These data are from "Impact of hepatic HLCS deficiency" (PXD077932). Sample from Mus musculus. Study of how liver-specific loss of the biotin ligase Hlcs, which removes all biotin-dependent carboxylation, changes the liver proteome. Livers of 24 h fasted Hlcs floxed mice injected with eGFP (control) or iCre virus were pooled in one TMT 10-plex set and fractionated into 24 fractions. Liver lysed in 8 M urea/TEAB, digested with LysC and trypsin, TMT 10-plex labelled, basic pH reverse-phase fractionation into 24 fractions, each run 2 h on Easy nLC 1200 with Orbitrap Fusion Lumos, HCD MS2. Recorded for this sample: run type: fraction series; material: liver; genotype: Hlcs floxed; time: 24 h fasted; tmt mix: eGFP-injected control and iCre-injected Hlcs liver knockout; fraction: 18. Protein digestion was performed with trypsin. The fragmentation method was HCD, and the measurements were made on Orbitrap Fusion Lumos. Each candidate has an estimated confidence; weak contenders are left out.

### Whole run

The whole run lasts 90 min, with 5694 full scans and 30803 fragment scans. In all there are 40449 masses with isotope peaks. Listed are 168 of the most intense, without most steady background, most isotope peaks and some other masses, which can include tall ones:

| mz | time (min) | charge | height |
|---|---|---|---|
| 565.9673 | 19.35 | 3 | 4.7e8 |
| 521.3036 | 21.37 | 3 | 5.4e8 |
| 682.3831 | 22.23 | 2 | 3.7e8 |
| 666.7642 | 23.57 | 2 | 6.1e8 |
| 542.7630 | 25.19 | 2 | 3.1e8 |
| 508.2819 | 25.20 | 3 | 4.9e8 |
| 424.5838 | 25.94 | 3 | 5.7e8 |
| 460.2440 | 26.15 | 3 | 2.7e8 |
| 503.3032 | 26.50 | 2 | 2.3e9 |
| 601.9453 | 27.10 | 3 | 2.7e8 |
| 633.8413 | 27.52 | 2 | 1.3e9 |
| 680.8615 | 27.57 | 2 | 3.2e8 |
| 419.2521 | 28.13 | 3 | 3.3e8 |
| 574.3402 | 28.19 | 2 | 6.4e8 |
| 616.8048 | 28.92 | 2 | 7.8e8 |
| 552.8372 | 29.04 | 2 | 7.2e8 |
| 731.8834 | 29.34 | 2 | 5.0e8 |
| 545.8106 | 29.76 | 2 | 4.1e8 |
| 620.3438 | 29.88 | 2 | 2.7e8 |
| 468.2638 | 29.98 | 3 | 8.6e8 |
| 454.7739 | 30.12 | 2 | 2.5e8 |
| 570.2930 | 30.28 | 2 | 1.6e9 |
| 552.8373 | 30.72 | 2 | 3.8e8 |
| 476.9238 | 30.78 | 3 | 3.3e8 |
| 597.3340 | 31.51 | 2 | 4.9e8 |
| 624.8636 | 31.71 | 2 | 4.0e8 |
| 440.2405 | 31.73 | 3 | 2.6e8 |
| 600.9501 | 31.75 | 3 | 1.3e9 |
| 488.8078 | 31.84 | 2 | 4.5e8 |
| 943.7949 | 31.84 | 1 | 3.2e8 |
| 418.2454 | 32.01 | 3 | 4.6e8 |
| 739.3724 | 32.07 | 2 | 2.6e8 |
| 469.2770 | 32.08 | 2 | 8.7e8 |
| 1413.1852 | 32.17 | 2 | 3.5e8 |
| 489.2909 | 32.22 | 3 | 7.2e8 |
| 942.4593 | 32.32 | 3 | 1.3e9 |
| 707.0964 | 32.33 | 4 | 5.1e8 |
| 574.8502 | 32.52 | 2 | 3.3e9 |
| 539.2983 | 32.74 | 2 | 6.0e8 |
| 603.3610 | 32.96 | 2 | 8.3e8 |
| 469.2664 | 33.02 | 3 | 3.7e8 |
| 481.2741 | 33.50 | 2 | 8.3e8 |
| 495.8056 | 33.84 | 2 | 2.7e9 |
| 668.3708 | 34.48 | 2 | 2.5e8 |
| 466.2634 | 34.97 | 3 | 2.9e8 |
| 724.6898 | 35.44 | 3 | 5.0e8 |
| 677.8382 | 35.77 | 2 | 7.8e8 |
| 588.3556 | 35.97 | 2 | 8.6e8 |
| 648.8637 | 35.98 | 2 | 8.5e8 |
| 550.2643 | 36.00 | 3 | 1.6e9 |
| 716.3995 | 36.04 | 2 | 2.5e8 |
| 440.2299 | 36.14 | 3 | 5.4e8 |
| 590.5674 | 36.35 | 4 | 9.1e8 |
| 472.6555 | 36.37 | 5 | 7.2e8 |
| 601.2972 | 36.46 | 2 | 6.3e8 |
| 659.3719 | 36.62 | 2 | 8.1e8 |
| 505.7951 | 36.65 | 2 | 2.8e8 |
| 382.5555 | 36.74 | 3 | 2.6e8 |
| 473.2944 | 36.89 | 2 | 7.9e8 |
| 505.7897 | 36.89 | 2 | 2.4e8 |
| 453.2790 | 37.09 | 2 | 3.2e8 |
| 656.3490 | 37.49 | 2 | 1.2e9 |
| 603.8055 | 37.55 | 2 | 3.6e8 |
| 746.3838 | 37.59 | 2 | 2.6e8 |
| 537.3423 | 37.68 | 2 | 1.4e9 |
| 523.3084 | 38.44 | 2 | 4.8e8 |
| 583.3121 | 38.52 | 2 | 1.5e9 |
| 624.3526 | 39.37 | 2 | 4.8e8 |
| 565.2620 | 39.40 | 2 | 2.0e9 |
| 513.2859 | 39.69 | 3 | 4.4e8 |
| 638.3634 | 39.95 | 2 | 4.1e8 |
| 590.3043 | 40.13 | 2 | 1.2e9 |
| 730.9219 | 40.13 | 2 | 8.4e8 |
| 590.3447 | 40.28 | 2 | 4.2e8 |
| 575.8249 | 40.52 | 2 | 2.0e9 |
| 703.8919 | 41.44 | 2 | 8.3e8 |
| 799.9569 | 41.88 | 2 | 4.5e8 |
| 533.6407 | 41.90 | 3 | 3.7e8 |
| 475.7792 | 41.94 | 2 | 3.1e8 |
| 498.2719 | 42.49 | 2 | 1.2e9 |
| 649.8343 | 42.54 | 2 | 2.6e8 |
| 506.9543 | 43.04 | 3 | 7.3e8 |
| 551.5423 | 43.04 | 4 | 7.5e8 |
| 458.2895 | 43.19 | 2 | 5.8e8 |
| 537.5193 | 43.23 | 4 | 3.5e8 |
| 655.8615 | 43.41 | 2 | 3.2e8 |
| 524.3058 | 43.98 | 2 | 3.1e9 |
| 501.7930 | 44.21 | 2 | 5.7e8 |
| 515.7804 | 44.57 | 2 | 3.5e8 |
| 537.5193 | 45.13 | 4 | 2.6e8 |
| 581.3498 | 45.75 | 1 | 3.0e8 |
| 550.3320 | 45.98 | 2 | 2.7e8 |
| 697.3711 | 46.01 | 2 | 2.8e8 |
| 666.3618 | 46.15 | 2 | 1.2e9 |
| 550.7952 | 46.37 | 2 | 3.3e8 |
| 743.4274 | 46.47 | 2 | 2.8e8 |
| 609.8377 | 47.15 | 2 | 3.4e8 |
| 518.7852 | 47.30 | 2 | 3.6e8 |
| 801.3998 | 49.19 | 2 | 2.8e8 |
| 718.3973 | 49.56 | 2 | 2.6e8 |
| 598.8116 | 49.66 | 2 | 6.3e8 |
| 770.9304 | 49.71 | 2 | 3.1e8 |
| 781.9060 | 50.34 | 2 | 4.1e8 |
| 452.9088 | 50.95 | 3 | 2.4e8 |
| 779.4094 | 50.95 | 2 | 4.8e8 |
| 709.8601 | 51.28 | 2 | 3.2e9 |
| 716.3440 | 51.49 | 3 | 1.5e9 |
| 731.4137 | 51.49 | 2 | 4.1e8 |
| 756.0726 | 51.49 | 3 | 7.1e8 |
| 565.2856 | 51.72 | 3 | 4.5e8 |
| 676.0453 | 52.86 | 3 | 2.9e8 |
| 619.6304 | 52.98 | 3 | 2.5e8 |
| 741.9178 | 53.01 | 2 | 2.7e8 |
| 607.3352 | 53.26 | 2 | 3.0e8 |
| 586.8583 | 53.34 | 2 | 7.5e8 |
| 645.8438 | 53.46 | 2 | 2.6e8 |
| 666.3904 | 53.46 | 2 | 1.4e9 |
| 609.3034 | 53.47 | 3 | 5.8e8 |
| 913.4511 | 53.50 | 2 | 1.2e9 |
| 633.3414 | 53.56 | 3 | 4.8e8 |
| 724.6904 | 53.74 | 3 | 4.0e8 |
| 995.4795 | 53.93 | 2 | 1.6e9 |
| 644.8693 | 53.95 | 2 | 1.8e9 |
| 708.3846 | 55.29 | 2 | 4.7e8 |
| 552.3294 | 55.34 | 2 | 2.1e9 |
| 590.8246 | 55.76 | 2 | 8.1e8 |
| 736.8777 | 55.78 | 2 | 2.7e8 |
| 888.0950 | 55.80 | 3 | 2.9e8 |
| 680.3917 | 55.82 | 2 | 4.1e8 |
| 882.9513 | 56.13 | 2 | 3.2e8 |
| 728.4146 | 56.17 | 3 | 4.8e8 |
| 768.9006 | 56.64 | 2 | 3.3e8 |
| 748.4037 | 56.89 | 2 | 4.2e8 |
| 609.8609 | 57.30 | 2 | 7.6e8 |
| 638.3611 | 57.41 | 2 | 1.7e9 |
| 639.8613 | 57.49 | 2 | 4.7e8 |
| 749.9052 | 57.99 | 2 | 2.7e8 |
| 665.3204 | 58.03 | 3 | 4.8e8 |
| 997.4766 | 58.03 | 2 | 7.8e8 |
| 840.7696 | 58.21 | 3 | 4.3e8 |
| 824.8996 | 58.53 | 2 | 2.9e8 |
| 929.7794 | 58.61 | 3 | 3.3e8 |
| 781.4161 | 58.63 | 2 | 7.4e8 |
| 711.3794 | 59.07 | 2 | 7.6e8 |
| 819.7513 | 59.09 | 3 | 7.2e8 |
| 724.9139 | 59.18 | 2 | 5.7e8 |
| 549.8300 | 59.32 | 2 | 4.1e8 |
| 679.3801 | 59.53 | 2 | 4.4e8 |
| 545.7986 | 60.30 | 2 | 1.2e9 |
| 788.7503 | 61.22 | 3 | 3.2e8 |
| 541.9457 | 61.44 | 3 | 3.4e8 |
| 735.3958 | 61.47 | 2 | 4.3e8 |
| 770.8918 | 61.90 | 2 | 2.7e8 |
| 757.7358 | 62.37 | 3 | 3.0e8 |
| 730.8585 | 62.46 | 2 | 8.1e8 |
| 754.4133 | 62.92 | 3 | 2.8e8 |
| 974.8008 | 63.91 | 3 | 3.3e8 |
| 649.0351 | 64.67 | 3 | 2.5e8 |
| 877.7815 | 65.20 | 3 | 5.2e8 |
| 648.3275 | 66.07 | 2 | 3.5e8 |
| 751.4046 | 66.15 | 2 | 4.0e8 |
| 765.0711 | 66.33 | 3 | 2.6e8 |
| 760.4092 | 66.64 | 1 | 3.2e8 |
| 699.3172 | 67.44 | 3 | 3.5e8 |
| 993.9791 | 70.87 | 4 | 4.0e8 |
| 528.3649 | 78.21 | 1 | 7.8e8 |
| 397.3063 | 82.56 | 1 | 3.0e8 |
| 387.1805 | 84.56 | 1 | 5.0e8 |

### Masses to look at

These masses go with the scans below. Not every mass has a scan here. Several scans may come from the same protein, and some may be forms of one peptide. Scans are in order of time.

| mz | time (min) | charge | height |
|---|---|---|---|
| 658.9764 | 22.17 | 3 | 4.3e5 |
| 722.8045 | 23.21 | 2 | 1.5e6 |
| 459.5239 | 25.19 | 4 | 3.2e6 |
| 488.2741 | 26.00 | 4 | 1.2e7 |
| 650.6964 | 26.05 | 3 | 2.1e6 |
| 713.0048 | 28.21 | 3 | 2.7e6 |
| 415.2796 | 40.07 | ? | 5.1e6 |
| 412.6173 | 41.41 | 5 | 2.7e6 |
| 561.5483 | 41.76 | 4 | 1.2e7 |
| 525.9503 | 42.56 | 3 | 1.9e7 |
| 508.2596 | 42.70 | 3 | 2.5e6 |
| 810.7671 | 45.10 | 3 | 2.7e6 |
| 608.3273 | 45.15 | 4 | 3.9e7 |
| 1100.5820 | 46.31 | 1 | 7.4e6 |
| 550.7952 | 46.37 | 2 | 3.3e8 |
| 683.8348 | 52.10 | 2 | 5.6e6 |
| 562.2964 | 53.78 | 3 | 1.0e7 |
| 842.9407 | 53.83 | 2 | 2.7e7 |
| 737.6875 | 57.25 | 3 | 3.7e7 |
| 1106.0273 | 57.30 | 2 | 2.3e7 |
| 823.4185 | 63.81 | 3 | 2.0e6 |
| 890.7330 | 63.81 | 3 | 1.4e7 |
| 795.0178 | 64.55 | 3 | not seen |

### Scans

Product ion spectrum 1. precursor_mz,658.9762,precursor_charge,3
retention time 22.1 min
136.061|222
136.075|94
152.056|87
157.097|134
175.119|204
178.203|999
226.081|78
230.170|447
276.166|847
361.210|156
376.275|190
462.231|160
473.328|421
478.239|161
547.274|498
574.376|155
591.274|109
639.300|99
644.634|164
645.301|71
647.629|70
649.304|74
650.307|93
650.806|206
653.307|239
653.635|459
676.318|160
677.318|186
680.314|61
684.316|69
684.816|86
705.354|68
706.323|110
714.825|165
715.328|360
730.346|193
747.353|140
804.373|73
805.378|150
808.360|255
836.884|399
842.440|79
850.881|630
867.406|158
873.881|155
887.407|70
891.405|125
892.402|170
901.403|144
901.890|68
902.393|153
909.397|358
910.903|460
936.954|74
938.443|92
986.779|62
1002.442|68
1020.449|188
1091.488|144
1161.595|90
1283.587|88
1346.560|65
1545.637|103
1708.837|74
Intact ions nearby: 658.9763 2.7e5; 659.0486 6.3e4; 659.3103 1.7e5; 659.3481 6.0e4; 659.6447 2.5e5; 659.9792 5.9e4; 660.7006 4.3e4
Possible peptides: {"[TMT6plex]-MADEAGSEAHREGETR": "confident"}
Protein: Fibrinogen alpha chain (Fga, E9PV24)
What each peak is: 175.12 = y1, 230.17 = tag ion, 276.17 = y2, 361.21 = b1, 462.23 = y4, 478.24 = y8++, 547.27 = b3, 591.27 = y5, 650.31 = y12++, 653.31 = precursor-NH3+++, 653.64 = precursor-NH3+++ iso1, 676.32 = b4, 684.32 = b11-NH3++, 684.82 = b11-NH3++ iso1, 714.83 = y13++, 730.35 = y6-NH3, 747.35 = b5, 804.37 = b6, 867.41 = y7-NH3, 891.41 = b7, 938.44 = y8-NH3, 1002.44 = b8-H2O, 1020.45 = b8, 1091.49 = b9

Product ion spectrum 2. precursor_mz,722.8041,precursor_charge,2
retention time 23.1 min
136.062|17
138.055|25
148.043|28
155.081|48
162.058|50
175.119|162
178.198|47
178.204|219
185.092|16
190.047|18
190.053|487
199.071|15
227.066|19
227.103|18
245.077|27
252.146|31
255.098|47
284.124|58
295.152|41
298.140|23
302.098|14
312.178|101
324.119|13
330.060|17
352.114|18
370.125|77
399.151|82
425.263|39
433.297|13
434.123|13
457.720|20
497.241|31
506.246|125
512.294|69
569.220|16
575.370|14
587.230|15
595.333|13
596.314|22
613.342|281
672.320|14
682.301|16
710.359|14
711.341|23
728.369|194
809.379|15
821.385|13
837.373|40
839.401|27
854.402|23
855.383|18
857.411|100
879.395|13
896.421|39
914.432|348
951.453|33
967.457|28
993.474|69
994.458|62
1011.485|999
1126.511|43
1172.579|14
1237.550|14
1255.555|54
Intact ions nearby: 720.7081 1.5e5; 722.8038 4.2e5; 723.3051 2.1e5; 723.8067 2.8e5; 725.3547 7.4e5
Possible peptides: {"[Acetyl]-M[Oxidation]EDPGEDTSIHR": "confident"}
Protein: Pre-mRNA-splicing factor ATP-dependent RNA helicase PRP16 (Dhx38, Q80X98)
What each peak is: 155.08 = int(PG), 162.06 = a1, 175.12 = y1, 190.05 = b1, 227.07 = int(ED-H2O), 245.08 = int(ED), 255.10 = b2-CH4SO, 284.12 = int(PGE), 295.15 = y2-NH3, 302.10 = int(GED), 312.18 = y2, 370.13 = b3-CH4SO, 399.15 = int(EDPG), 425.26 = y3, 434.12 = b3, 457.72 = y8++, 497.24 = y9-H2O++, 506.25 = y9++, 512.29 = y4, 587.23 = int(PGEDTS), 595.33 = y5-H2O, 596.31 = y5-NH3, 613.34 = y5, 710.36 = y6-H2O, 711.34 = y6-NH3, 728.37 = y6, 839.40 = y7-H2O, 857.41 = y7, 896.42 = y8-H2O, 914.43 = y8, 993.47 = y9-H2O, 994.46 = y9-NH3, 1011.49 = y9, 1126.51 = y10, 1237.55 = y11-H2O, 1255.56 = y11

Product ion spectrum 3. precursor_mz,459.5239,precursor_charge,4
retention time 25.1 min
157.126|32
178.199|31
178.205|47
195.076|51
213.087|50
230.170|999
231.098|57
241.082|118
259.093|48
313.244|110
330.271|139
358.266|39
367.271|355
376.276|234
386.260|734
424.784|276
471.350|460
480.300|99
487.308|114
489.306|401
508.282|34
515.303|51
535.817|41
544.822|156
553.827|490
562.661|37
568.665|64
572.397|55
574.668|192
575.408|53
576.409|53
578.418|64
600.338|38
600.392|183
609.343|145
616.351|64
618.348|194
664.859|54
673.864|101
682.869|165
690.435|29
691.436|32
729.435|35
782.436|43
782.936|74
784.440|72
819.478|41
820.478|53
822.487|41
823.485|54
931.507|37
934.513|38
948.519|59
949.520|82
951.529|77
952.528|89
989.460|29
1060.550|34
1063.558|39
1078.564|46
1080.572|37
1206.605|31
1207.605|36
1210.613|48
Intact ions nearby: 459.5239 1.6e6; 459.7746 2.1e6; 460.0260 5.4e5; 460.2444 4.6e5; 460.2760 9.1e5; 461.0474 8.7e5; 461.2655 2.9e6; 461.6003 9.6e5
Possible peptides: {"LK[TMT6plex]EEEEDK[TMT6plex]K[TMT6plex]": "confident"}
Protein: Calreticulin (Calr, P14211)
What each peak is: 230.17 = tag ion, 231.10 = int(EE-CO), 241.08 = int(EE-H2O), 259.09 = int(EE), 358.27 = y1-H2O, 367.27 = y2++, 376.28 = y1, 424.78 = y3++, 471.35 = b2, 480.30 = y4-H2O++, 487.31 = int(K[TMT6plex]E), 489.31 = y4++, 544.82 = y5-H2O++, 553.83 = y5++, 572.40 = a3, 574.67 = y8+++, 600.39 = b3, 609.34 = y6-H2O++, 616.35 = int(K[TMT6plex]EE), 618.35 = y6++, 673.86 = y7-H2O++, 682.87 = y7++, 729.44 = b4

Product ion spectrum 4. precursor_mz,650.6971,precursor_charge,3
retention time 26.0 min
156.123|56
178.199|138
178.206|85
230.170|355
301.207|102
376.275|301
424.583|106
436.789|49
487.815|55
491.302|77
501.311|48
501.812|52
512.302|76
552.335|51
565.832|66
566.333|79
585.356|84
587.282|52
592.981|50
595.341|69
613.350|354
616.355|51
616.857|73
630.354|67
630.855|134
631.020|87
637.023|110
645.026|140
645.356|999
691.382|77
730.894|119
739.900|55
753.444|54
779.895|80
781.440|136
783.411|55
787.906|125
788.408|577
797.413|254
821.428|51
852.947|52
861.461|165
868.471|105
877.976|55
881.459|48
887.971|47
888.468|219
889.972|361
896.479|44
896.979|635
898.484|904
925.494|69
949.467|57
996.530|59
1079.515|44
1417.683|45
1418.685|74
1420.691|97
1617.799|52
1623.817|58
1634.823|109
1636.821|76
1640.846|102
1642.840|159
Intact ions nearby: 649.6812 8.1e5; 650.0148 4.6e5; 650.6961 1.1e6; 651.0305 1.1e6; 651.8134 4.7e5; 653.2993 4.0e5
Possible peptides: {"[TMT6plex]-RK[TMT6plex]EEEEAEDK[TMT6plex]": "fairly confident"}
Protein: Calreticulin (Calr, P14211)
What each peak is: 230.17 = tag ion, 376.28 = y1, 436.79 = b3++, 491.30 = y2, 501.31 = b4++, 501.81 = b4++ iso1, 565.83 = b5++, 566.33 = b5++ iso1, 630.35 = b6++, 645.03 = precursor-NH3+++, 691.38 = y4, 787.91 = b9++, 949.47 = y6

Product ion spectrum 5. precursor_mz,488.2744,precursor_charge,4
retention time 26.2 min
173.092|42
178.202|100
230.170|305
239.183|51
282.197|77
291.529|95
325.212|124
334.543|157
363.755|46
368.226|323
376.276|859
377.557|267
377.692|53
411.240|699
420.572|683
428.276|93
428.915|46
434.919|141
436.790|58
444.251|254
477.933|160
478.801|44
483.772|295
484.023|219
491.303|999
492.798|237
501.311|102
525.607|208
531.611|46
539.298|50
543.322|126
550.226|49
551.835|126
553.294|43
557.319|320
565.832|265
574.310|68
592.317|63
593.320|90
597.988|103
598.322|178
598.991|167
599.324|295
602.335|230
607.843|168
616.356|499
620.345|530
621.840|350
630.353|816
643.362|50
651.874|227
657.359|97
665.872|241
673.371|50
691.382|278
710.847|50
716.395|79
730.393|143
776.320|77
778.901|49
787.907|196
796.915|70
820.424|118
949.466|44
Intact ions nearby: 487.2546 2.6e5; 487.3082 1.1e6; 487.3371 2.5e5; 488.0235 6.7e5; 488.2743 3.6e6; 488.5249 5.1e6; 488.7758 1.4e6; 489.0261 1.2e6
The same neutral mass as scan 4, at another charge and at about the same time. Recurring here: scan 4's b4++, b5++, b6++, b9++, y1, y2, y4 and y6.
Possible peptides: {"[TMT6plex]-RK[TMT6plex]EEEEAEDK[TMT6plex]": "confident"}
Protein: Calreticulin (Calr, P14211)
What each peak is: 230.17 = tag ion, 291.53 = b3+++, 334.54 = b4+++, 363.76 = b2-NH3++, 376.28 = y1, 377.56 = b5+++, 420.57 = b6+++, 428.28 = b3-NH3++, 436.79 = b3++, 444.25 = b7+++, 483.77 = precursor-H2O++++, 484.02 = precursor-NH3++++, 491.30 = y2, 492.80 = b4-NH3++, 501.31 = b4++, 525.61 = b9+++, 557.32 = b5-NH3++, 565.83 = b5++, 602.34 = y3-H2O, 620.35 = y3, 621.84 = b6-NH3++, 630.35 = b6++, 657.36 = b7-NH3++, 665.87 = b7++, 673.37 = y4-H2O, 691.38 = y4, 730.39 = b8++, 778.90 = b9-H2O++, 787.91 = b9++, 820.42 = y5, 949.47 = y6

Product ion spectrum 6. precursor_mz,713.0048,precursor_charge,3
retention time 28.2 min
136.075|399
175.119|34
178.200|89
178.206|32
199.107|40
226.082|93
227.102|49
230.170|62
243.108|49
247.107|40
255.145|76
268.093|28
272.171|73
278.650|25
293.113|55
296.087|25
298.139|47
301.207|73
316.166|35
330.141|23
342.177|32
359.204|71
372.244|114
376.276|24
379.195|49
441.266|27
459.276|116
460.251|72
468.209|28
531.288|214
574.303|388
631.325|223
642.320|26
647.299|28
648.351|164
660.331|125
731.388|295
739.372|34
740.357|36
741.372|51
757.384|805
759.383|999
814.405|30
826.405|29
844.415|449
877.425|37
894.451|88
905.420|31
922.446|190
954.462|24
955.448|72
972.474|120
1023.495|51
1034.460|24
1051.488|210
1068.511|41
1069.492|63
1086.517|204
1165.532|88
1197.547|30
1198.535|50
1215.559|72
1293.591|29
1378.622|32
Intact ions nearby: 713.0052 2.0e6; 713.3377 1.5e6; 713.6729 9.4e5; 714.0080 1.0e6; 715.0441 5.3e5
Possible peptides: {"[TMT6plex]-AASDGQYENQSPEATSPR": "confident"}
Protein: Tensin-1 (Tns1, E9Q0S6)
What each peak is: 136.08 = imm(Y), 175.12 = y1, 199.11 = int(PE-CO), 227.10 = int(PE), 230.17 = tag ion, 243.11 = int(NQ), 255.15 = y2-NH3, 272.17 = y2, 293.11 = int(YE), 298.14 = int(PEA), 301.21 = b1, 330.14 = int(NQS), 342.18 = y3-NH3, 359.20 = y3, 372.24 = b2, 379.20 = y7++, 441.27 = b3-H2O, 459.28 = b3, 460.25 = y4, 531.29 = y5, 574.30 = b4, 631.33 = b5, 642.32 = y6-H2O, 660.33 = y6, 731.39 = a6, 739.37 = y7-H2O, 740.36 = y7-NH3, 741.37 = b6-H2O, 757.38 = y7, 759.38 = b6, 826.41 = y8-H2O, 844.42 = y8, 894.45 = a7, 905.42 = b7-NH3, 922.45 = b7, 954.46 = y9-H2O, 955.45 = y9-NH3, 972.47 = y9, 1023.50 = a8, 1034.46 = b8-NH3, 1051.49 = b8, 1068.51 = y10-H2O, 1069.49 = y10-NH3, 1086.52 = y10, 1165.53 = b9, 1197.55 = y11-H2O, 1198.54 = y11-NH3, 1215.56 = y11, 1293.59 = b10, 1378.62 = y12

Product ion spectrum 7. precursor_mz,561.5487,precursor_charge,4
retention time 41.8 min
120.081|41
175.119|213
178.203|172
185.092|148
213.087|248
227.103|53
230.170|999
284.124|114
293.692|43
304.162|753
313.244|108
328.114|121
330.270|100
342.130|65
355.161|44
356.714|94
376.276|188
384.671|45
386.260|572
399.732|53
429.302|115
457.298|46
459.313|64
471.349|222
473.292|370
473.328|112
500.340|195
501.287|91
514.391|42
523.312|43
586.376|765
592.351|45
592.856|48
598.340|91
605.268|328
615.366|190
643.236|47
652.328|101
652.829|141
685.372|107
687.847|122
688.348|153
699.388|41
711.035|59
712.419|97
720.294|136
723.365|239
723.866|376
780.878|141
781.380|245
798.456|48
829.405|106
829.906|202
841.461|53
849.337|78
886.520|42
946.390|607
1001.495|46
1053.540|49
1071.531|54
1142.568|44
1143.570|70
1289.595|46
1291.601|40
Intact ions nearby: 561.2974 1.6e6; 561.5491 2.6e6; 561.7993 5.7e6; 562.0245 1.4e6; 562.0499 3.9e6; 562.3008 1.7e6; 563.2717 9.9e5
Possible peptides: {"IK[TMT6plex]DPDAAK[TMT6plex]PEDWDER": "confident"}
Protein: Calreticulin (Calr, P14211)
What each peak is: 175.12 = y1, 230.17 = tag ion, 284.12 = int(PDA), 293.69 = b3++, 304.16 = y2, 328.11 = int(DPD), 342.13 = int(PED), 355.16 = int(PDAA), 399.73 = b5++, 471.35 = b2, 500.34 = int(AAK[TMT6plex]), 586.38 = b3, 605.27 = y4, 615.37 = int(DAAK[TMT6plex]), 643.24 = int(PEDWD), 652.33 = y8++, 652.83 = y8++ iso1, 685.37 = int(K[TMT6plex]DPD), 687.85 = y9++, 688.35 = y9++ iso1, 699.39 = int(K[TMT6plex]PED), 712.42 = int(PDAAK[TMT6plex]), 720.29 = y5, 723.37 = y10++, 723.87 = y10++ iso1, 780.88 = y11++, 781.38 = y11++ iso1, 798.46 = b5, 829.41 = y12++, 829.91 = y12++ iso1, 849.34 = y6, 946.39 = y7

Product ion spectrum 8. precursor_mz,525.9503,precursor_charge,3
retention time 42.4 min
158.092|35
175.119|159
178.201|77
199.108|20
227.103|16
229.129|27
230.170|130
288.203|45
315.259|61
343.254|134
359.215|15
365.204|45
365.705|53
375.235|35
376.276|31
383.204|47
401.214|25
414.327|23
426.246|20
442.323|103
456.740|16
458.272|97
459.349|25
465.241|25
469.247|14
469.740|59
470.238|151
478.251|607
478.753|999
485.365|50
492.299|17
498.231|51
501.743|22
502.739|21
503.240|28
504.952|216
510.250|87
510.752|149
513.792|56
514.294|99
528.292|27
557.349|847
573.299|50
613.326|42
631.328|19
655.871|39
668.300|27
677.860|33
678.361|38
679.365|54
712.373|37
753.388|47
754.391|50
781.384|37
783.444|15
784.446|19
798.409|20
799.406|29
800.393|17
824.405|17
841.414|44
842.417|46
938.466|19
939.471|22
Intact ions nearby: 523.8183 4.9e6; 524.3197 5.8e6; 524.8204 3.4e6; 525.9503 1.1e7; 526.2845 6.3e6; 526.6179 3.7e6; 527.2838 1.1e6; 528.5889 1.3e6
Possible peptides: {"[TMT6plex]-LVDPERDM[Oxidation]SLR": "confident"}
Protein: Caprin-1 (Caprin1, Q60865)
What each peak is: 158.09 = y1-NH3, 175.12 = y1, 230.17 = tag ion, 288.20 = y2, 315.26 = a1, 343.25 = b1, 375.24 = y3, 383.20 = int(PER), 414.33 = a2, 442.32 = b2, 458.27 = y4-CH4SO, 478.25 = y8-CH4SO++, 498.23 = int(DPER), 510.25 = y8++, 557.35 = b3, 573.30 = y5-CH4SO, 783.44 = b5

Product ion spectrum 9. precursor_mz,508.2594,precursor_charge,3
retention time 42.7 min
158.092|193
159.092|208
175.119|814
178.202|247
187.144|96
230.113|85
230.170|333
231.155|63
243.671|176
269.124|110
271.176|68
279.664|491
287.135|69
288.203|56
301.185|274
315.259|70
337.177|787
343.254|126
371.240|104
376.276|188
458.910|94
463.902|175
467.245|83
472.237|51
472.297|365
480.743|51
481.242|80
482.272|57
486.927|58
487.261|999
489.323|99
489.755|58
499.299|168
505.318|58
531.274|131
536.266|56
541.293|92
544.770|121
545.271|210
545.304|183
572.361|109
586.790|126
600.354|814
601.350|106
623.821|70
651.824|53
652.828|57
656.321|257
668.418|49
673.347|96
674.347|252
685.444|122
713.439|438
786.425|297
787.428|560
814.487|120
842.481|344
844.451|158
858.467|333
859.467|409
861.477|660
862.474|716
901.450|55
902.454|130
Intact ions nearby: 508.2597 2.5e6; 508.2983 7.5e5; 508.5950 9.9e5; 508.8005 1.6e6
Possible peptides: {"[TMT6plex]-RGDDWTQM[Oxidation]LR": "confident"}
Protein: Threonine synthase-like 2 (Thnsl2, Q80W22)
What each peak is: 158.09 = y1-NH3, 159.09 = imm(W), 175.12 = y1, 230.17 = tag ion, 271.18 = y2-NH3, 279.66 = b3++, 288.20 = y2, 337.18 = b4++, 371.24 = y3-CH4SO, 480.74 = b6++, 486.93 = precursor-CH4SO+++, 499.30 = y4-CH4SO, 541.29 = b3-NH3, 544.77 = b7++, 656.32 = b4-NH3, 673.35 = b4, 786.43 = y6-CH4SO, 901.45 = y7-CH4SO

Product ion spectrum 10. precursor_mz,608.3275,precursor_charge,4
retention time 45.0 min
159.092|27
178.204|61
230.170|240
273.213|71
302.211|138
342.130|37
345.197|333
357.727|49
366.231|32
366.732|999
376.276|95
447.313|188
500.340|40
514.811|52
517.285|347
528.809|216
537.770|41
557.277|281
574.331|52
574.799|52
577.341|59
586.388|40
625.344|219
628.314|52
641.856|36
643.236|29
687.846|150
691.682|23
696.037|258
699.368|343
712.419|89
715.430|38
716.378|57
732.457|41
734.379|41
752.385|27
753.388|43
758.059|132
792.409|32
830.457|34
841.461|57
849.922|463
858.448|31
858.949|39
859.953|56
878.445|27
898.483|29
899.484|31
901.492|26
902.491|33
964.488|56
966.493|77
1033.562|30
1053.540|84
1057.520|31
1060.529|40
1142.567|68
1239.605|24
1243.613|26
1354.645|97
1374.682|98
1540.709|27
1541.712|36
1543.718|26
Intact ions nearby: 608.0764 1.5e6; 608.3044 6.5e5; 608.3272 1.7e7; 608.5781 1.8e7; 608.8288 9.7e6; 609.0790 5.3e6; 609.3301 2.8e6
Possible peptides: {"[TMT6plex]-DPDAAK[TMT6plex]PEDWDERAK[TMT6plex]": "confident"}
Protein: Calreticulin (Calr, P14211)
What each peak is: 159.09 = imm(W), 230.17 = tag ion, 302.21 = y3++, 342.13 = int(PED), 345.20 = b1, 357.73 = y4-H2O++, 366.73 = y4++, 376.28 = y1, 447.31 = y2, 500.34 = int(AAK[TMT6plex]), 517.29 = y6++, 528.81 = b6++, 557.28 = b3, 574.80 = y7++, 577.34 = b7++, 586.39 = y3-NH3, 625.34 = y12+++, 628.31 = b4, 641.86 = b8++, 643.24 = int(PEDWD), 687.85 = y9++, 696.04 = y14+++, 699.37 = b9++, 712.42 = int(PDAAK[TMT6plex]), 715.43 = y4-NH3, 732.46 = y4, 792.41 = b10++, 830.46 = y5-NH3, 849.92 = b11++, 1033.56 = y6, 1374.68 = y9

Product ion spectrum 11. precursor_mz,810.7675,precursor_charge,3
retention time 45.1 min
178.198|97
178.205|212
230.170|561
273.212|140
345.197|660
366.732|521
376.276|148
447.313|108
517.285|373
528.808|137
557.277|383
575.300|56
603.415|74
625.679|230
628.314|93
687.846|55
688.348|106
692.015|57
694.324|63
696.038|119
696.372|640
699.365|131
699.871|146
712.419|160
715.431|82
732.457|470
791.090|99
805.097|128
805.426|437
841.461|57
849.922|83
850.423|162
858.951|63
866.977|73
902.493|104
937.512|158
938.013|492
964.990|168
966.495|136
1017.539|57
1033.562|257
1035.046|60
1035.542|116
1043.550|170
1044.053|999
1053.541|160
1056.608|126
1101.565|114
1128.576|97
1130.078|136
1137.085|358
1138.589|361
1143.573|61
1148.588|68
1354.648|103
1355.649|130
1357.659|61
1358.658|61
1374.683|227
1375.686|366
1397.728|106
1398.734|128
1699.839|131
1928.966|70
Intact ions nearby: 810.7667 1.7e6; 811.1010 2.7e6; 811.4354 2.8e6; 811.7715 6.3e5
Same neutral mass as scan 10, in a different charge state and at about the same time. Recurring here: that scan's y2, y4, y4++, y6, y6++, y9, y9++ and y14+++.
Possible peptides: {"[TMT6plex]-DPDAAK[TMT6plex]PEDWDERAK[TMT6plex]": "confident"}
Protein: Calreticulin (Calr, P14211)
What each peak is: 230.17 = tag ion, 345.20 = b1, 366.73 = y4++, 376.28 = y1, 447.31 = y2, 517.29 = y6++, 528.81 = b6++, 557.28 = b3, 603.42 = y3, 628.31 = b4, 687.85 = y9++, 696.04 = y14+++, 699.37 = b9++, 699.87 = b9++ iso1, 712.42 = int(PDAAK[TMT6plex]), 715.43 = y4-NH3, 732.46 = y4, 805.10 = precursor-NH3+++, 849.92 = b11++, 850.42 = b11++ iso1, 937.51 = y12++, 1033.56 = y6, 1035.05 = y14-NH3++, 1035.54 = y14-NH3++ iso1, 1043.55 = y14++, 1056.61 = b6, 1148.59 = y7, 1357.66 = y9-NH3, 1358.66 = y9-NH3 iso1, 1374.68 = y9, 1375.69 = y9 iso1, 1397.73 = b9, 1398.73 = b9 iso1

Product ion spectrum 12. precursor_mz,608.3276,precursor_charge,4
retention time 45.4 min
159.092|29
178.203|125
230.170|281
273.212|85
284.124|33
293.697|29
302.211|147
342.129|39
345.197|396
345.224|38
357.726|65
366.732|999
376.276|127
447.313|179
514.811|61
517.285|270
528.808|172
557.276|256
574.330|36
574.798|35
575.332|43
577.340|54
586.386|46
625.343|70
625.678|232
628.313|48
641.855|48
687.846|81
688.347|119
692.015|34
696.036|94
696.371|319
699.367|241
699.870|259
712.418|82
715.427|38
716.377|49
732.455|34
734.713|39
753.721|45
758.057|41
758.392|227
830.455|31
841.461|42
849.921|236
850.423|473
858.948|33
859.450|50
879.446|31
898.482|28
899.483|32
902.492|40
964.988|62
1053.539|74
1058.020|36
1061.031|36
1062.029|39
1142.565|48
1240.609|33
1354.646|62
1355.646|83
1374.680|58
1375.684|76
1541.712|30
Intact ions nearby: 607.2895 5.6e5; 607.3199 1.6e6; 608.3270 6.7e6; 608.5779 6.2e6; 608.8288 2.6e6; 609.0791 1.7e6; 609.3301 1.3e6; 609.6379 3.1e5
The same precursor as scan 10 and at about the same time. Recurring here: scan 10's y4, y4++, y6++, y7++, y9, y9++, y12+++ and y14+++.
Possible peptides: {"[TMT6plex]-DPDAAK[TMT6plex]PEDWDERAK[TMT6plex]": "confident"}
Protein: Calreticulin (Calr, P14211)
What each peak is: 159.09 = imm(W), 230.17 = tag ion, 284.12 = int(PDA), 293.70 = y3-NH3++, 302.21 = y3++, 342.13 = int(PED), 345.20 = b1, 357.73 = y4-H2O++, 366.73 = y4++, 376.28 = y1, 447.31 = y2, 517.29 = y6++, 528.81 = b6++, 557.28 = b3, 574.80 = y7++, 577.34 = b7++, 586.39 = y3-NH3, 625.34 = y12+++, 628.31 = b4, 641.86 = b8++, 687.85 = y9++, 688.35 = y9++ iso1, 696.04 = y14+++, 699.37 = b9++, 699.87 = b9++ iso1, 712.42 = int(PDAAK[TMT6plex]), 715.43 = y4-NH3, 732.46 = y4, 830.46 = y5-NH3, 849.92 = b11++, 850.42 = b11++ iso1, 1374.68 = y9, 1375.68 = y9 iso1

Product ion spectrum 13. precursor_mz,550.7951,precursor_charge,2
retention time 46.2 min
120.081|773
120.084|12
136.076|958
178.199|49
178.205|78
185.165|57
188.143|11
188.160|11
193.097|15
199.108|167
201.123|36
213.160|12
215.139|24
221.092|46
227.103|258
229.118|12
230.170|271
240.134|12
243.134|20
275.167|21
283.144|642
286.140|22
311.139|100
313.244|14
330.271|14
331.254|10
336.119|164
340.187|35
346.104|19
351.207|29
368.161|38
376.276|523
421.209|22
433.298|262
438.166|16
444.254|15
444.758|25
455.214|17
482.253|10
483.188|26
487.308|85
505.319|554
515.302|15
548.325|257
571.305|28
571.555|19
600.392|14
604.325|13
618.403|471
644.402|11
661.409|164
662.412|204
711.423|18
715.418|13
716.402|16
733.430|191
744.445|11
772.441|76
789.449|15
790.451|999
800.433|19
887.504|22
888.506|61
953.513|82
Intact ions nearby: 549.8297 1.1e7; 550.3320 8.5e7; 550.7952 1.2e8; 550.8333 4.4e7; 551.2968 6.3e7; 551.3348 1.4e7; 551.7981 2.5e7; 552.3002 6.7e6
Possible peptides: {"FYGDLEK[TMT6plex]": "confident"}
Protein: Calreticulin (Calr, P14211)
What each peak is: 120.08 = imm(F), 136.08 = imm(Y), 193.10 = int(YG-CO), 201.12 = int(DL-CO), 215.14 = int(LE-CO), 221.09 = int(YG), 229.12 = int(DL), 230.17 = tag ion, 243.13 = int(LE), 283.14 = a2, 286.14 = int(GDL), 311.14 = b2, 336.12 = int(YGD), 368.16 = b3, 376.28 = y1, 483.19 = b4, 487.31 = y2-H2O, 505.32 = y2, 600.39 = y3-H2O, 618.40 = y3, 715.42 = y4-H2O, 716.40 = y4-NH3, 733.43 = y4, 772.44 = y5-H2O, 790.45 = y5, 953.51 = y6

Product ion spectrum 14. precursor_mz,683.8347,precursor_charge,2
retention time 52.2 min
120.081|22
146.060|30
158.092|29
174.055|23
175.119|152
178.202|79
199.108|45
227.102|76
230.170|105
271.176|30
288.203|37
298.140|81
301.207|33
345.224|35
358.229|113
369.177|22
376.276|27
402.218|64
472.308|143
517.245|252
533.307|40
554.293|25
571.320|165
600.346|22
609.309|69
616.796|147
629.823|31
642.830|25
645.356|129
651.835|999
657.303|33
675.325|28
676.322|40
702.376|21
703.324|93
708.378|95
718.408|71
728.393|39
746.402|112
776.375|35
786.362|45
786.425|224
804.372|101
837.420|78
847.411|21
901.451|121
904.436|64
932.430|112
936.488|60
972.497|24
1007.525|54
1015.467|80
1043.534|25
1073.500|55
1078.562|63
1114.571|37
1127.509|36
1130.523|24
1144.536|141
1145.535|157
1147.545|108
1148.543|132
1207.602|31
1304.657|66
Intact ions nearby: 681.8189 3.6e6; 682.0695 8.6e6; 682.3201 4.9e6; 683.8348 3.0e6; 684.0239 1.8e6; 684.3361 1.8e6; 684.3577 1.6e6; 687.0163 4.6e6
Relative to scan 9, the neutral mass is about 156.10 Da lighter. Recurring here: that scan's y1 and y2. Shifted by that mass: that scan's b4 to 517.25 (b3 here).
Possible peptides: {"[TMT6plex]-GDDWTQM[Oxidation]LR": "confident"}
Protein: Threonine synthase-like 2 (Thnsl2, Q80W22)
What each peak is: 158.09 = y1-NH3, 175.12 = y1, 230.17 = tag ion, 271.18 = y2-NH3, 288.20 = y2, 402.22 = b2, 517.25 = b3, 600.35 = y5-CH4SO, 651.84 = precursor-CH4SO++, 675.33 = precursor-NH3++, 703.32 = b4, 776.38 = a5, 786.36 = b5-H2O, 786.43 = y6-CH4SO, 804.37 = b5, 901.45 = y7-CH4SO, 904.44 = a6, 932.43 = b6, 1015.47 = b7-CH4SO

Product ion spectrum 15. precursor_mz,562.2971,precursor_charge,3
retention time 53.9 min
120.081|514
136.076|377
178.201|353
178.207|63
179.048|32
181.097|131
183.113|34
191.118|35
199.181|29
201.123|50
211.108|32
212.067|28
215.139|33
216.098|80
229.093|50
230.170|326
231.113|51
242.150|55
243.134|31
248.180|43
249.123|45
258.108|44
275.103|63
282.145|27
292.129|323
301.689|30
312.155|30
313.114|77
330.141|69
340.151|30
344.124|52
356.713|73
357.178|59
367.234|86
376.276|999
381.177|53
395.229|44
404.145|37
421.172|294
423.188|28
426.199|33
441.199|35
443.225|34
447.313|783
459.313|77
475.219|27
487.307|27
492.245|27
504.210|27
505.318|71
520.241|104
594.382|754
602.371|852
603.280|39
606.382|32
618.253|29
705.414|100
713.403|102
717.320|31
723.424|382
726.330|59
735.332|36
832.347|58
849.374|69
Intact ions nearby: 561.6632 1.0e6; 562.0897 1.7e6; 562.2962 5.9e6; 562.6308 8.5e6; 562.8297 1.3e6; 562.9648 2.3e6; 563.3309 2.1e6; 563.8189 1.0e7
Possible peptides: {"YQEVTNNLEFAK[TMT6plex]": "confident"}
Protein: Caprin-1 (Caprin1, Q60865)
What each peak is: 120.08 = imm(F), 136.08 = imm(Y), 183.11 = int(VT-H2O), 201.12 = int(VT), 215.14 = int(LE-CO), 216.10 = int(TN), 229.09 = int(NN), 230.17 = tag ion, 243.13 = int(LE), 258.11 = int(QE), 275.10 = b2-NH3, 292.13 = b2, 330.14 = int(TNN), 357.18 = int(QEV), 376.28 = y1, 404.15 = b3-NH3, 421.17 = b3, 443.23 = int(TNNL), 447.31 = y2, 492.25 = a4, 520.24 = b4, 594.38 = y3, 603.28 = b5-H2O, 705.41 = y4-H2O, 717.32 = b6-H2O, 723.42 = y4, 735.33 = b6, 832.35 = b7-NH3, 849.37 = b7

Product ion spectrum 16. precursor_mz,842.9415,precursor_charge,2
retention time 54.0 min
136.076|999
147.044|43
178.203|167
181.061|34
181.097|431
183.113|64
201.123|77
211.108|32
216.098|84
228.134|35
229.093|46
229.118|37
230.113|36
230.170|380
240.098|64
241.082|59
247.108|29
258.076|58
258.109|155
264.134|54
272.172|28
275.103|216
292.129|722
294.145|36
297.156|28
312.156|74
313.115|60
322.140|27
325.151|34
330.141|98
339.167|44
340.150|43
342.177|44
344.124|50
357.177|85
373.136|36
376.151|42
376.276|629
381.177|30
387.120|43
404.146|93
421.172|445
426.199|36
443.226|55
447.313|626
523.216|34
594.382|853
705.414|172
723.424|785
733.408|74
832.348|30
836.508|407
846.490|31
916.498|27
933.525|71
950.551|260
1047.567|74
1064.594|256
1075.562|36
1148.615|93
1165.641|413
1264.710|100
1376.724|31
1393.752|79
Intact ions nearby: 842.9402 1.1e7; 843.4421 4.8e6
The same neutral mass as scan 15, at another charge and at about the same time. Shared peaks include that scan's b2, b3, y1, y2, y3 and y4.
Possible peptides: {"YQEVTNNLEFAK[TMT6plex]": "confident"}
Protein: Caprin-1 (Caprin1, Q60865)
What each peak is: 136.08 = imm(Y), 183.11 = int(VT-H2O), 201.12 = int(VT), 211.11 = int(EV-H2O), 216.10 = int(TN), 228.13 = int(NL), 229.09 = int(NN), 229.12 = int(EV), 230.11 = int(QE-CO), 230.17 = tag ion, 240.10 = int(QE-H2O), 258.11 = int(QE), 264.13 = a2, 275.10 = b2-NH3, 292.13 = b2, 330.14 = int(TNN), 339.17 = int(QEV-H2O), 342.18 = int(NNL), 357.18 = int(QEV), 376.28 = y1, 404.15 = b3-NH3, 421.17 = b3, 443.23 = int(TNNL), 447.31 = y2, 594.38 = y3, 705.41 = y4-H2O, 723.42 = y4, 832.35 = b7-NH3, 836.51 = y5, 933.53 = y6-NH3, 950.55 = y6, 1047.57 = y7-NH3, 1064.59 = y7, 1148.62 = y8-NH3, 1165.64 = y8, 1264.71 = y9, 1376.72 = y10-NH3, 1393.75 = y10

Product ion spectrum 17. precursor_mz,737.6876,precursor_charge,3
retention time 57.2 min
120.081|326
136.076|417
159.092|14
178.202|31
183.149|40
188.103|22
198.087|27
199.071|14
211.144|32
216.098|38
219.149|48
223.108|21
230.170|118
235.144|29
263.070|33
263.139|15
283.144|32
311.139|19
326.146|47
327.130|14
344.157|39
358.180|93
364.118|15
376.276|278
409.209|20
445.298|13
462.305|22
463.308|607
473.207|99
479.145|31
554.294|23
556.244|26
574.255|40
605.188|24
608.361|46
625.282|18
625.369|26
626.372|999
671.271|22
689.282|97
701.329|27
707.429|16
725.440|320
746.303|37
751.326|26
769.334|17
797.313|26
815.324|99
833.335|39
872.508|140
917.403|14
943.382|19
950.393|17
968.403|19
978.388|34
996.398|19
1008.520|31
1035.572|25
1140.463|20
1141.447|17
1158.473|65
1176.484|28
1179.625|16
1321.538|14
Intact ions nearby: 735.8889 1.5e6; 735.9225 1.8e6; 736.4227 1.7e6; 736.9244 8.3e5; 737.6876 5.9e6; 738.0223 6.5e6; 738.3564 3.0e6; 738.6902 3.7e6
Possible peptides: {"NTQPIM[Oxidation]DTDGSYFVYSK[TMT6plex]": "confident"}
Protein: Anti-H5N1 hemagglutinin monoclonal anitbody H5M9 heavy chain (U5LP42)
What each peak is: 120.08 = imm(F), 136.08 = imm(Y), 183.15 = int(PI-CO), 188.10 = a2, 198.09 = b2-H2O, 199.07 = b2-NH3, 211.14 = int(PI), 216.10 = b2, 230.17 = tag ion, 235.14 = int(VY-CO), 263.07 = int(M[Oxidation]D), 263.14 = int(VY), 283.14 = int(YF-CO), 311.14 = int(YF), 326.15 = b3-H2O, 327.13 = b3-NH3, 344.16 = b3, 358.18 = int(PIM[Oxidation]), 364.12 = int(M[Oxidation]DT), 376.28 = y1, 445.30 = y2-H2O, 463.31 = y2, 473.21 = int(PIM[Oxidation]D), 479.15 = int(M[Oxidation]DTD), 554.29 = b5, 574.26 = int(PIM[Oxidation]DT), 608.36 = y3-H2O, 626.37 = y3, 689.28 = int(PIM[Oxidation]DTD), 701.33 = b6, 707.43 = y4-H2O, 725.44 = y4, 872.51 = y5, 917.40 = b8, 1035.57 = y6, 1158.47 = b11-H2O, 1176.48 = b11, 1179.63 = y8, 1321.54 = b12-H2O

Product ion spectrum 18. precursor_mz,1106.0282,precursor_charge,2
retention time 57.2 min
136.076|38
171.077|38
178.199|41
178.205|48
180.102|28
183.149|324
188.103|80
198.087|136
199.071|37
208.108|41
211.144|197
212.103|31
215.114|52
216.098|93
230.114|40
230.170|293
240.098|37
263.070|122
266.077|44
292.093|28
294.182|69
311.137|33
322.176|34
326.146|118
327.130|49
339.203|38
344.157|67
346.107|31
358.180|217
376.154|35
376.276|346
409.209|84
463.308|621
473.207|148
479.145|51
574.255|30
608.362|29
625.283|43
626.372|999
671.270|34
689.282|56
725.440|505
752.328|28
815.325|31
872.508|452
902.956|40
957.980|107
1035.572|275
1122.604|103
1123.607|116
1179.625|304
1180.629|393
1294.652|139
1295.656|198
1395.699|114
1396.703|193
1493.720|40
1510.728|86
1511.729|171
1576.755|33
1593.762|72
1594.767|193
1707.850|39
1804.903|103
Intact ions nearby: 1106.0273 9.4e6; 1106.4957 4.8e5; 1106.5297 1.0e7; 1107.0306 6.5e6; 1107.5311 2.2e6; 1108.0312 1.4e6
The same neutral mass as scan 17, in a different charge state and at about the same time. The peaks in common include scan 17's b3, y1, y2, y3, y4, y5, y6 and y8.
Possible peptides: {"NTQPIM[Oxidation]DTDGSYFVYSK[TMT6plex]": "confident"}
Protein: Anti-H5N1 hemagglutinin monoclonal anitbody H5M9 heavy chain (U5LP42)
What each peak is: 136.08 = imm(Y), 183.15 = int(PI-CO), 188.10 = a2, 198.09 = b2-H2O, 199.07 = b2-NH3, 211.14 = int(PI), 212.10 = int(TQ-H2O), 216.10 = b2, 230.11 = int(TQ), 230.17 = tag ion, 263.07 = int(M[Oxidation]D), 311.14 = int(YF), 326.15 = b3-H2O, 327.13 = b3-NH3, 339.20 = int(QPI), 344.16 = b3, 358.18 = int(PIM[Oxidation]), 376.15 = int(IM[Oxidation]D), 376.28 = y1, 463.31 = y2, 473.21 = int(PIM[Oxidation]D), 479.15 = int(M[Oxidation]DTD), 574.26 = int(PIM[Oxidation]DT), 608.36 = y3-H2O, 626.37 = y3, 689.28 = int(PIM[Oxidation]DTD), 725.44 = y4, 872.51 = y5, 1035.57 = y6, 1122.60 = y7, 1123.61 = y7 iso1, 1179.63 = y8, 1180.63 = y8 iso1, 1294.65 = y9, 1295.66 = y9 iso1, 1395.70 = y10, 1396.70 = y10 iso1, 1510.73 = y11, 1593.76 = y12-CH4SO

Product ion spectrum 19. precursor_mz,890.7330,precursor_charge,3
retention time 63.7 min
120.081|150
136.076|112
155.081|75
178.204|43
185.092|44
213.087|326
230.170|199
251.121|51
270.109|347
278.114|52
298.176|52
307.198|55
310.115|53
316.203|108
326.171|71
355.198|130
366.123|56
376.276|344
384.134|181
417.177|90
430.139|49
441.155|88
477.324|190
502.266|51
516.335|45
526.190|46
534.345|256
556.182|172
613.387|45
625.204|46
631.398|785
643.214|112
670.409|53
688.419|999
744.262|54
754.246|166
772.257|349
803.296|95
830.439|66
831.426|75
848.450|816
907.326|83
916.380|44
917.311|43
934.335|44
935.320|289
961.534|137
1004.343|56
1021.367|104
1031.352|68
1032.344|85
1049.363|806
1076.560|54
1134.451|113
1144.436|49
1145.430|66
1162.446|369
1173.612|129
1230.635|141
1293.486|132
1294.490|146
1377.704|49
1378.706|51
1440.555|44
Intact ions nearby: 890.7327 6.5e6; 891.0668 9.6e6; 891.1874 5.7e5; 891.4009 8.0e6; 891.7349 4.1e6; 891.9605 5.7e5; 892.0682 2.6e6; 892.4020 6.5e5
Possible peptides: {"DMHGDSEYNIMFGPDIC[Carbamidomethyl]GPGTK[TMT6plex]": "confident"}
Protein: Calreticulin (Calr, P14211)
What each peak is: 120.08 = imm(F), 136.08 = imm(Y), 155.08 = int(GP), 185.09 = int(PD-CO), 213.09 = int(PD), 230.17 = tag ion, 270.11 = int(GPD), 278.11 = int(YN), 307.20 = y4-H2O++, 310.12 = int(HGD), 316.20 = y4++, 326.17 = int(PDI), 366.12 = b3-H2O, 376.28 = y1, 384.13 = b3, 417.18 = int(FGPD), 441.16 = b4, 477.32 = y2, 516.34 = y3-H2O, 534.35 = y3, 556.18 = b5, 613.39 = y4-H2O, 625.20 = b6-H2O, 631.40 = y4, 643.21 = b6, 670.41 = y5-H2O, 688.42 = y5, 744.26 = a7, 754.25 = b7-H2O, 772.26 = b7, 830.44 = y6-H2O, 831.43 = y6-NH3, 848.45 = y6, 907.33 = a8, 917.31 = b8-H2O, 935.32 = b8, 961.53 = y7, 1021.37 = a9, 1031.35 = b9-H2O, 1032.34 = b9-NH3, 1049.36 = b9, 1076.56 = y8, 1134.45 = a10, 1144.44 = b10-H2O, 1145.43 = b10-NH3, 1162.45 = b10, 1173.61 = y9, 1230.64 = y10, 1293.49 = b11, 1294.49 = b11 iso1, 1377.70 = y11, 1378.71 = y11 iso1, 1440.56 = b12

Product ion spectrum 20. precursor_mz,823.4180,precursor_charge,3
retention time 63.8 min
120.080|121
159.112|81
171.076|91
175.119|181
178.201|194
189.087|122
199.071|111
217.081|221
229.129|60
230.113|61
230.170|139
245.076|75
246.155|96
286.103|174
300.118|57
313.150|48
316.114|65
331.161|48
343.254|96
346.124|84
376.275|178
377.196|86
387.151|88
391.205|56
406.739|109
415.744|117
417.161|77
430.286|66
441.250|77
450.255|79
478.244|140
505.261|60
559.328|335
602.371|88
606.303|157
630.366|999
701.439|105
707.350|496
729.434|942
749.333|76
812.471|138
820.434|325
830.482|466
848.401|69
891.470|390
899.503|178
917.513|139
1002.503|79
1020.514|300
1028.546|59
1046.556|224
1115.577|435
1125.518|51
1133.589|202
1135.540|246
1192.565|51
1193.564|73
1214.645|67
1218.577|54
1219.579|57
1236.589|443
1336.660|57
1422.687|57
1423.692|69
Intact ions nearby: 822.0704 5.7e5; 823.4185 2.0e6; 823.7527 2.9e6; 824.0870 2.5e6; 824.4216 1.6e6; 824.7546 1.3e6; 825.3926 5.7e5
Possible peptides: {"[TMT6plex]-LSEAVTSESVTDEAITQTMAR": "confident"}
Protein: Threonine synthase-like 2 (Thnsl2, Q80W22)
What each peak is: 171.08 = int(TS-H2O), 175.12 = y1, 189.09 = int(TS), 199.07 = int(SE-H2O), 217.08 = int(SE), 229.13 = y2-NH3, 230.11 = int(TQ), 230.17 = tag ion, 245.08 = int(DE), 246.16 = y2, 313.15 = int(TQT-H2O), 316.11 = int(DEA), 331.16 = int(TQT), 343.25 = b1, 346.12 = int(TDE), 377.20 = y3, 417.16 = int(TDEA), 430.29 = b2, 478.24 = y4, 559.33 = b3, 602.37 = a4, 606.30 = y5, 630.37 = b4, 701.44 = a5, 707.35 = y6, 729.43 = b5, 812.47 = b6-H2O, 820.43 = y7, 830.48 = b6, 891.47 = y8, 899.50 = b7-H2O, 917.51 = b7, 1002.50 = y9-H2O, 1020.51 = y9, 1028.55 = b8-H2O, 1046.56 = b8, 1115.58 = b9-H2O, 1133.59 = b9, 1135.54 = y10, 1214.65 = b10-H2O, 1218.58 = y11-H2O, 1219.58 = y11-H2O iso1, 1236.59 = y11, 1422.69 = y13, 1423.69 = y13 iso1

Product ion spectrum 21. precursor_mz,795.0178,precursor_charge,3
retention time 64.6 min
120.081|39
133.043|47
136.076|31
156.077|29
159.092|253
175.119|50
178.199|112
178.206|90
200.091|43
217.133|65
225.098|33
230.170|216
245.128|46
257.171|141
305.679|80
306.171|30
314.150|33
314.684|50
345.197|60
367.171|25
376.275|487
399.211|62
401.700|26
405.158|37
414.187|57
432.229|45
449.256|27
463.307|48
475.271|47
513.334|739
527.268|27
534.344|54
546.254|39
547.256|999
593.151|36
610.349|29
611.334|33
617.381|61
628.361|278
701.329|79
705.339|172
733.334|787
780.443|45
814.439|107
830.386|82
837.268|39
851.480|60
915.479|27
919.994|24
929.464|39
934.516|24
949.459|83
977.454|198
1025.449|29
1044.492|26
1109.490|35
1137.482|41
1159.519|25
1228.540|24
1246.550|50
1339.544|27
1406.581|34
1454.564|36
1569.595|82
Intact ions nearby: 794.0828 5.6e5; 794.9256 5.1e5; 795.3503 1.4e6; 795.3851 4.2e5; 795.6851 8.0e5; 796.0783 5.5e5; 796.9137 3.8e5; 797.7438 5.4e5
Possible peptides: {"[TMT6plex]-DSDWPFC[Carbamidomethyl]SDDDWN[Deamidated]HK[TMT6plex]": "confident"}
Protein: Fibrinogen alpha chain (Fga, E9PV24)
What each peak is: 120.08 = imm(F), 133.04 = imm(C(cam)), 159.09 = imm(W), 217.13 = int(PF-CO), 230.17 = tag ion, 245.13 = int(PF), 257.17 = y2++, 306.17 = y3-NH3++, 314.68 = y3++, 345.20 = b1, 376.28 = y1, 399.21 = y4-NH3++, 405.16 = int(PFC[Carbamidomethyl]), 432.23 = b2, 513.33 = y2, 547.26 = b3, 610.35 = y3-H2O, 611.33 = y3-NH3, 628.36 = y3, 705.34 = a4, 733.33 = b4, 814.44 = y4, 830.39 = b5, 929.46 = y5, 949.46 = a6, 977.45 = b6, 1044.49 = y6, 1109.49 = a7, 1137.48 = b7, 1159.52 = y7, 1228.54 = y8-H2O, 1246.55 = y8, 1339.54 = b9, 1406.58 = y9, 1454.56 = b10, 1569.60 = b11

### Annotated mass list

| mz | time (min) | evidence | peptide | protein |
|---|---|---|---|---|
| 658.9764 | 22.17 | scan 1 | [TMT6plex]-MADEAGSEAHREGETR | Fga |
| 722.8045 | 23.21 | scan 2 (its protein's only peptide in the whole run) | [Acetyl]-M[Oxidation]EDPGEDTSIHR | Dhx38 (rests on one peptide) |
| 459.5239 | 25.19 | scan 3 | LK[TMT6plex]EEEEDK[TMT6plex]K[TMT6plex] | Calr |
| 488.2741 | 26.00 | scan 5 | [TMT6plex]-RK[TMT6plex]EEEEAEDK[TMT6plex] | Calr |
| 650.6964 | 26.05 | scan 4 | [TMT6plex]-RK[TMT6plex]EEEEAEDK[TMT6plex] | Calr |
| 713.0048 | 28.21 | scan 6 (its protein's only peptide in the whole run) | [TMT6plex]-AASDGQYENQSPEATSPR | Tns1 (rests on one peptide) |
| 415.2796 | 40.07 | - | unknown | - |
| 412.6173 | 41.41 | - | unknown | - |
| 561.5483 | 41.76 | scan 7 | IK[TMT6plex]DPDAAK[TMT6plex]PEDWDER | Calr |
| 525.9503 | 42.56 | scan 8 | [TMT6plex]-LVDPERDM[Oxidation]SLR | Caprin1 |
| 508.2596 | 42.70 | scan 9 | [TMT6plex]-RGDDWTQM[Oxidation]LR | Thnsl2 |
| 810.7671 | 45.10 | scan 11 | [TMT6plex]-DPDAAK[TMT6plex]PEDWDERAK[TMT6plex] | Calr |
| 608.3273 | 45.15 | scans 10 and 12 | [TMT6plex]-DPDAAK[TMT6plex]PEDWDERAK[TMT6plex] | Calr |
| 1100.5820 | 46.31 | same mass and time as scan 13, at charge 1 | FYGDLEK[TMT6plex] | Calr |
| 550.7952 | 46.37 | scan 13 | FYGDLEK[TMT6plex] | Calr |
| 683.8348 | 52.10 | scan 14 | [TMT6plex]-GDDWTQM[Oxidation]LR | Thnsl2 |
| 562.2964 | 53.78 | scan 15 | YQEVTNNLEFAK[TMT6plex] | Caprin1 |
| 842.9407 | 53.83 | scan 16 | YQEVTNNLEFAK[TMT6plex] | Caprin1 |
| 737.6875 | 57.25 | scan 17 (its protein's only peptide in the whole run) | NTQPIM[Oxidation]DTDGSYFVYSK[TMT6plex] | Anti-H5N1 hemagglutinin monoclonal anitbody H5M9 heavy chain (U5LP42) (rests on one peptide) |
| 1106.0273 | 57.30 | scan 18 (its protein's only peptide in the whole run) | NTQPIM[Oxidation]DTDGSYFVYSK[TMT6plex] | Anti-H5N1 hemagglutinin monoclonal anitbody H5M9 heavy chain (U5LP42) (rests on one peptide) |
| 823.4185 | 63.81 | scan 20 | [TMT6plex]-LSEAVTSESVTDEAITQTMAR | Thnsl2 |
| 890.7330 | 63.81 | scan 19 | DMHGDSEYNIMFGPDIC[Carbamidomethyl]GPGTK[TMT6plex] | Calr |
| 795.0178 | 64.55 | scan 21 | [TMT6plex]-DSDWPFC[Carbamidomethyl]SDDDWN[Deamidated]HK[TMT6plex] | Fga |

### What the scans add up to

- Scans 1 and 21: 2 peptides of Fibrinogen alpha chain (Fga, E9PV24). These scans cover residues 50-64 and 525-540 of its 789 residues.
- Scans 3, 4, 5, 7, 10, 11, 12, 13 and 19: 6 peptides of Calreticulin (Calr, P14211). These scans cover residues 56-62, 121-142, 208-224 and 367-385 of its 416 residues.
- Scans 8, 15 and 16: 2 peptides of Caprin-1 (Caprin1, Q60865). These scans cover residues 97-108 and 190-200 of its 707 residues.
- Scans 9, 14 and 20: 3 peptides of Threonine synthase-like 2 (Thnsl2, Q80W22). These scans cover residues 360-380 and 455-464 of its 483 residues.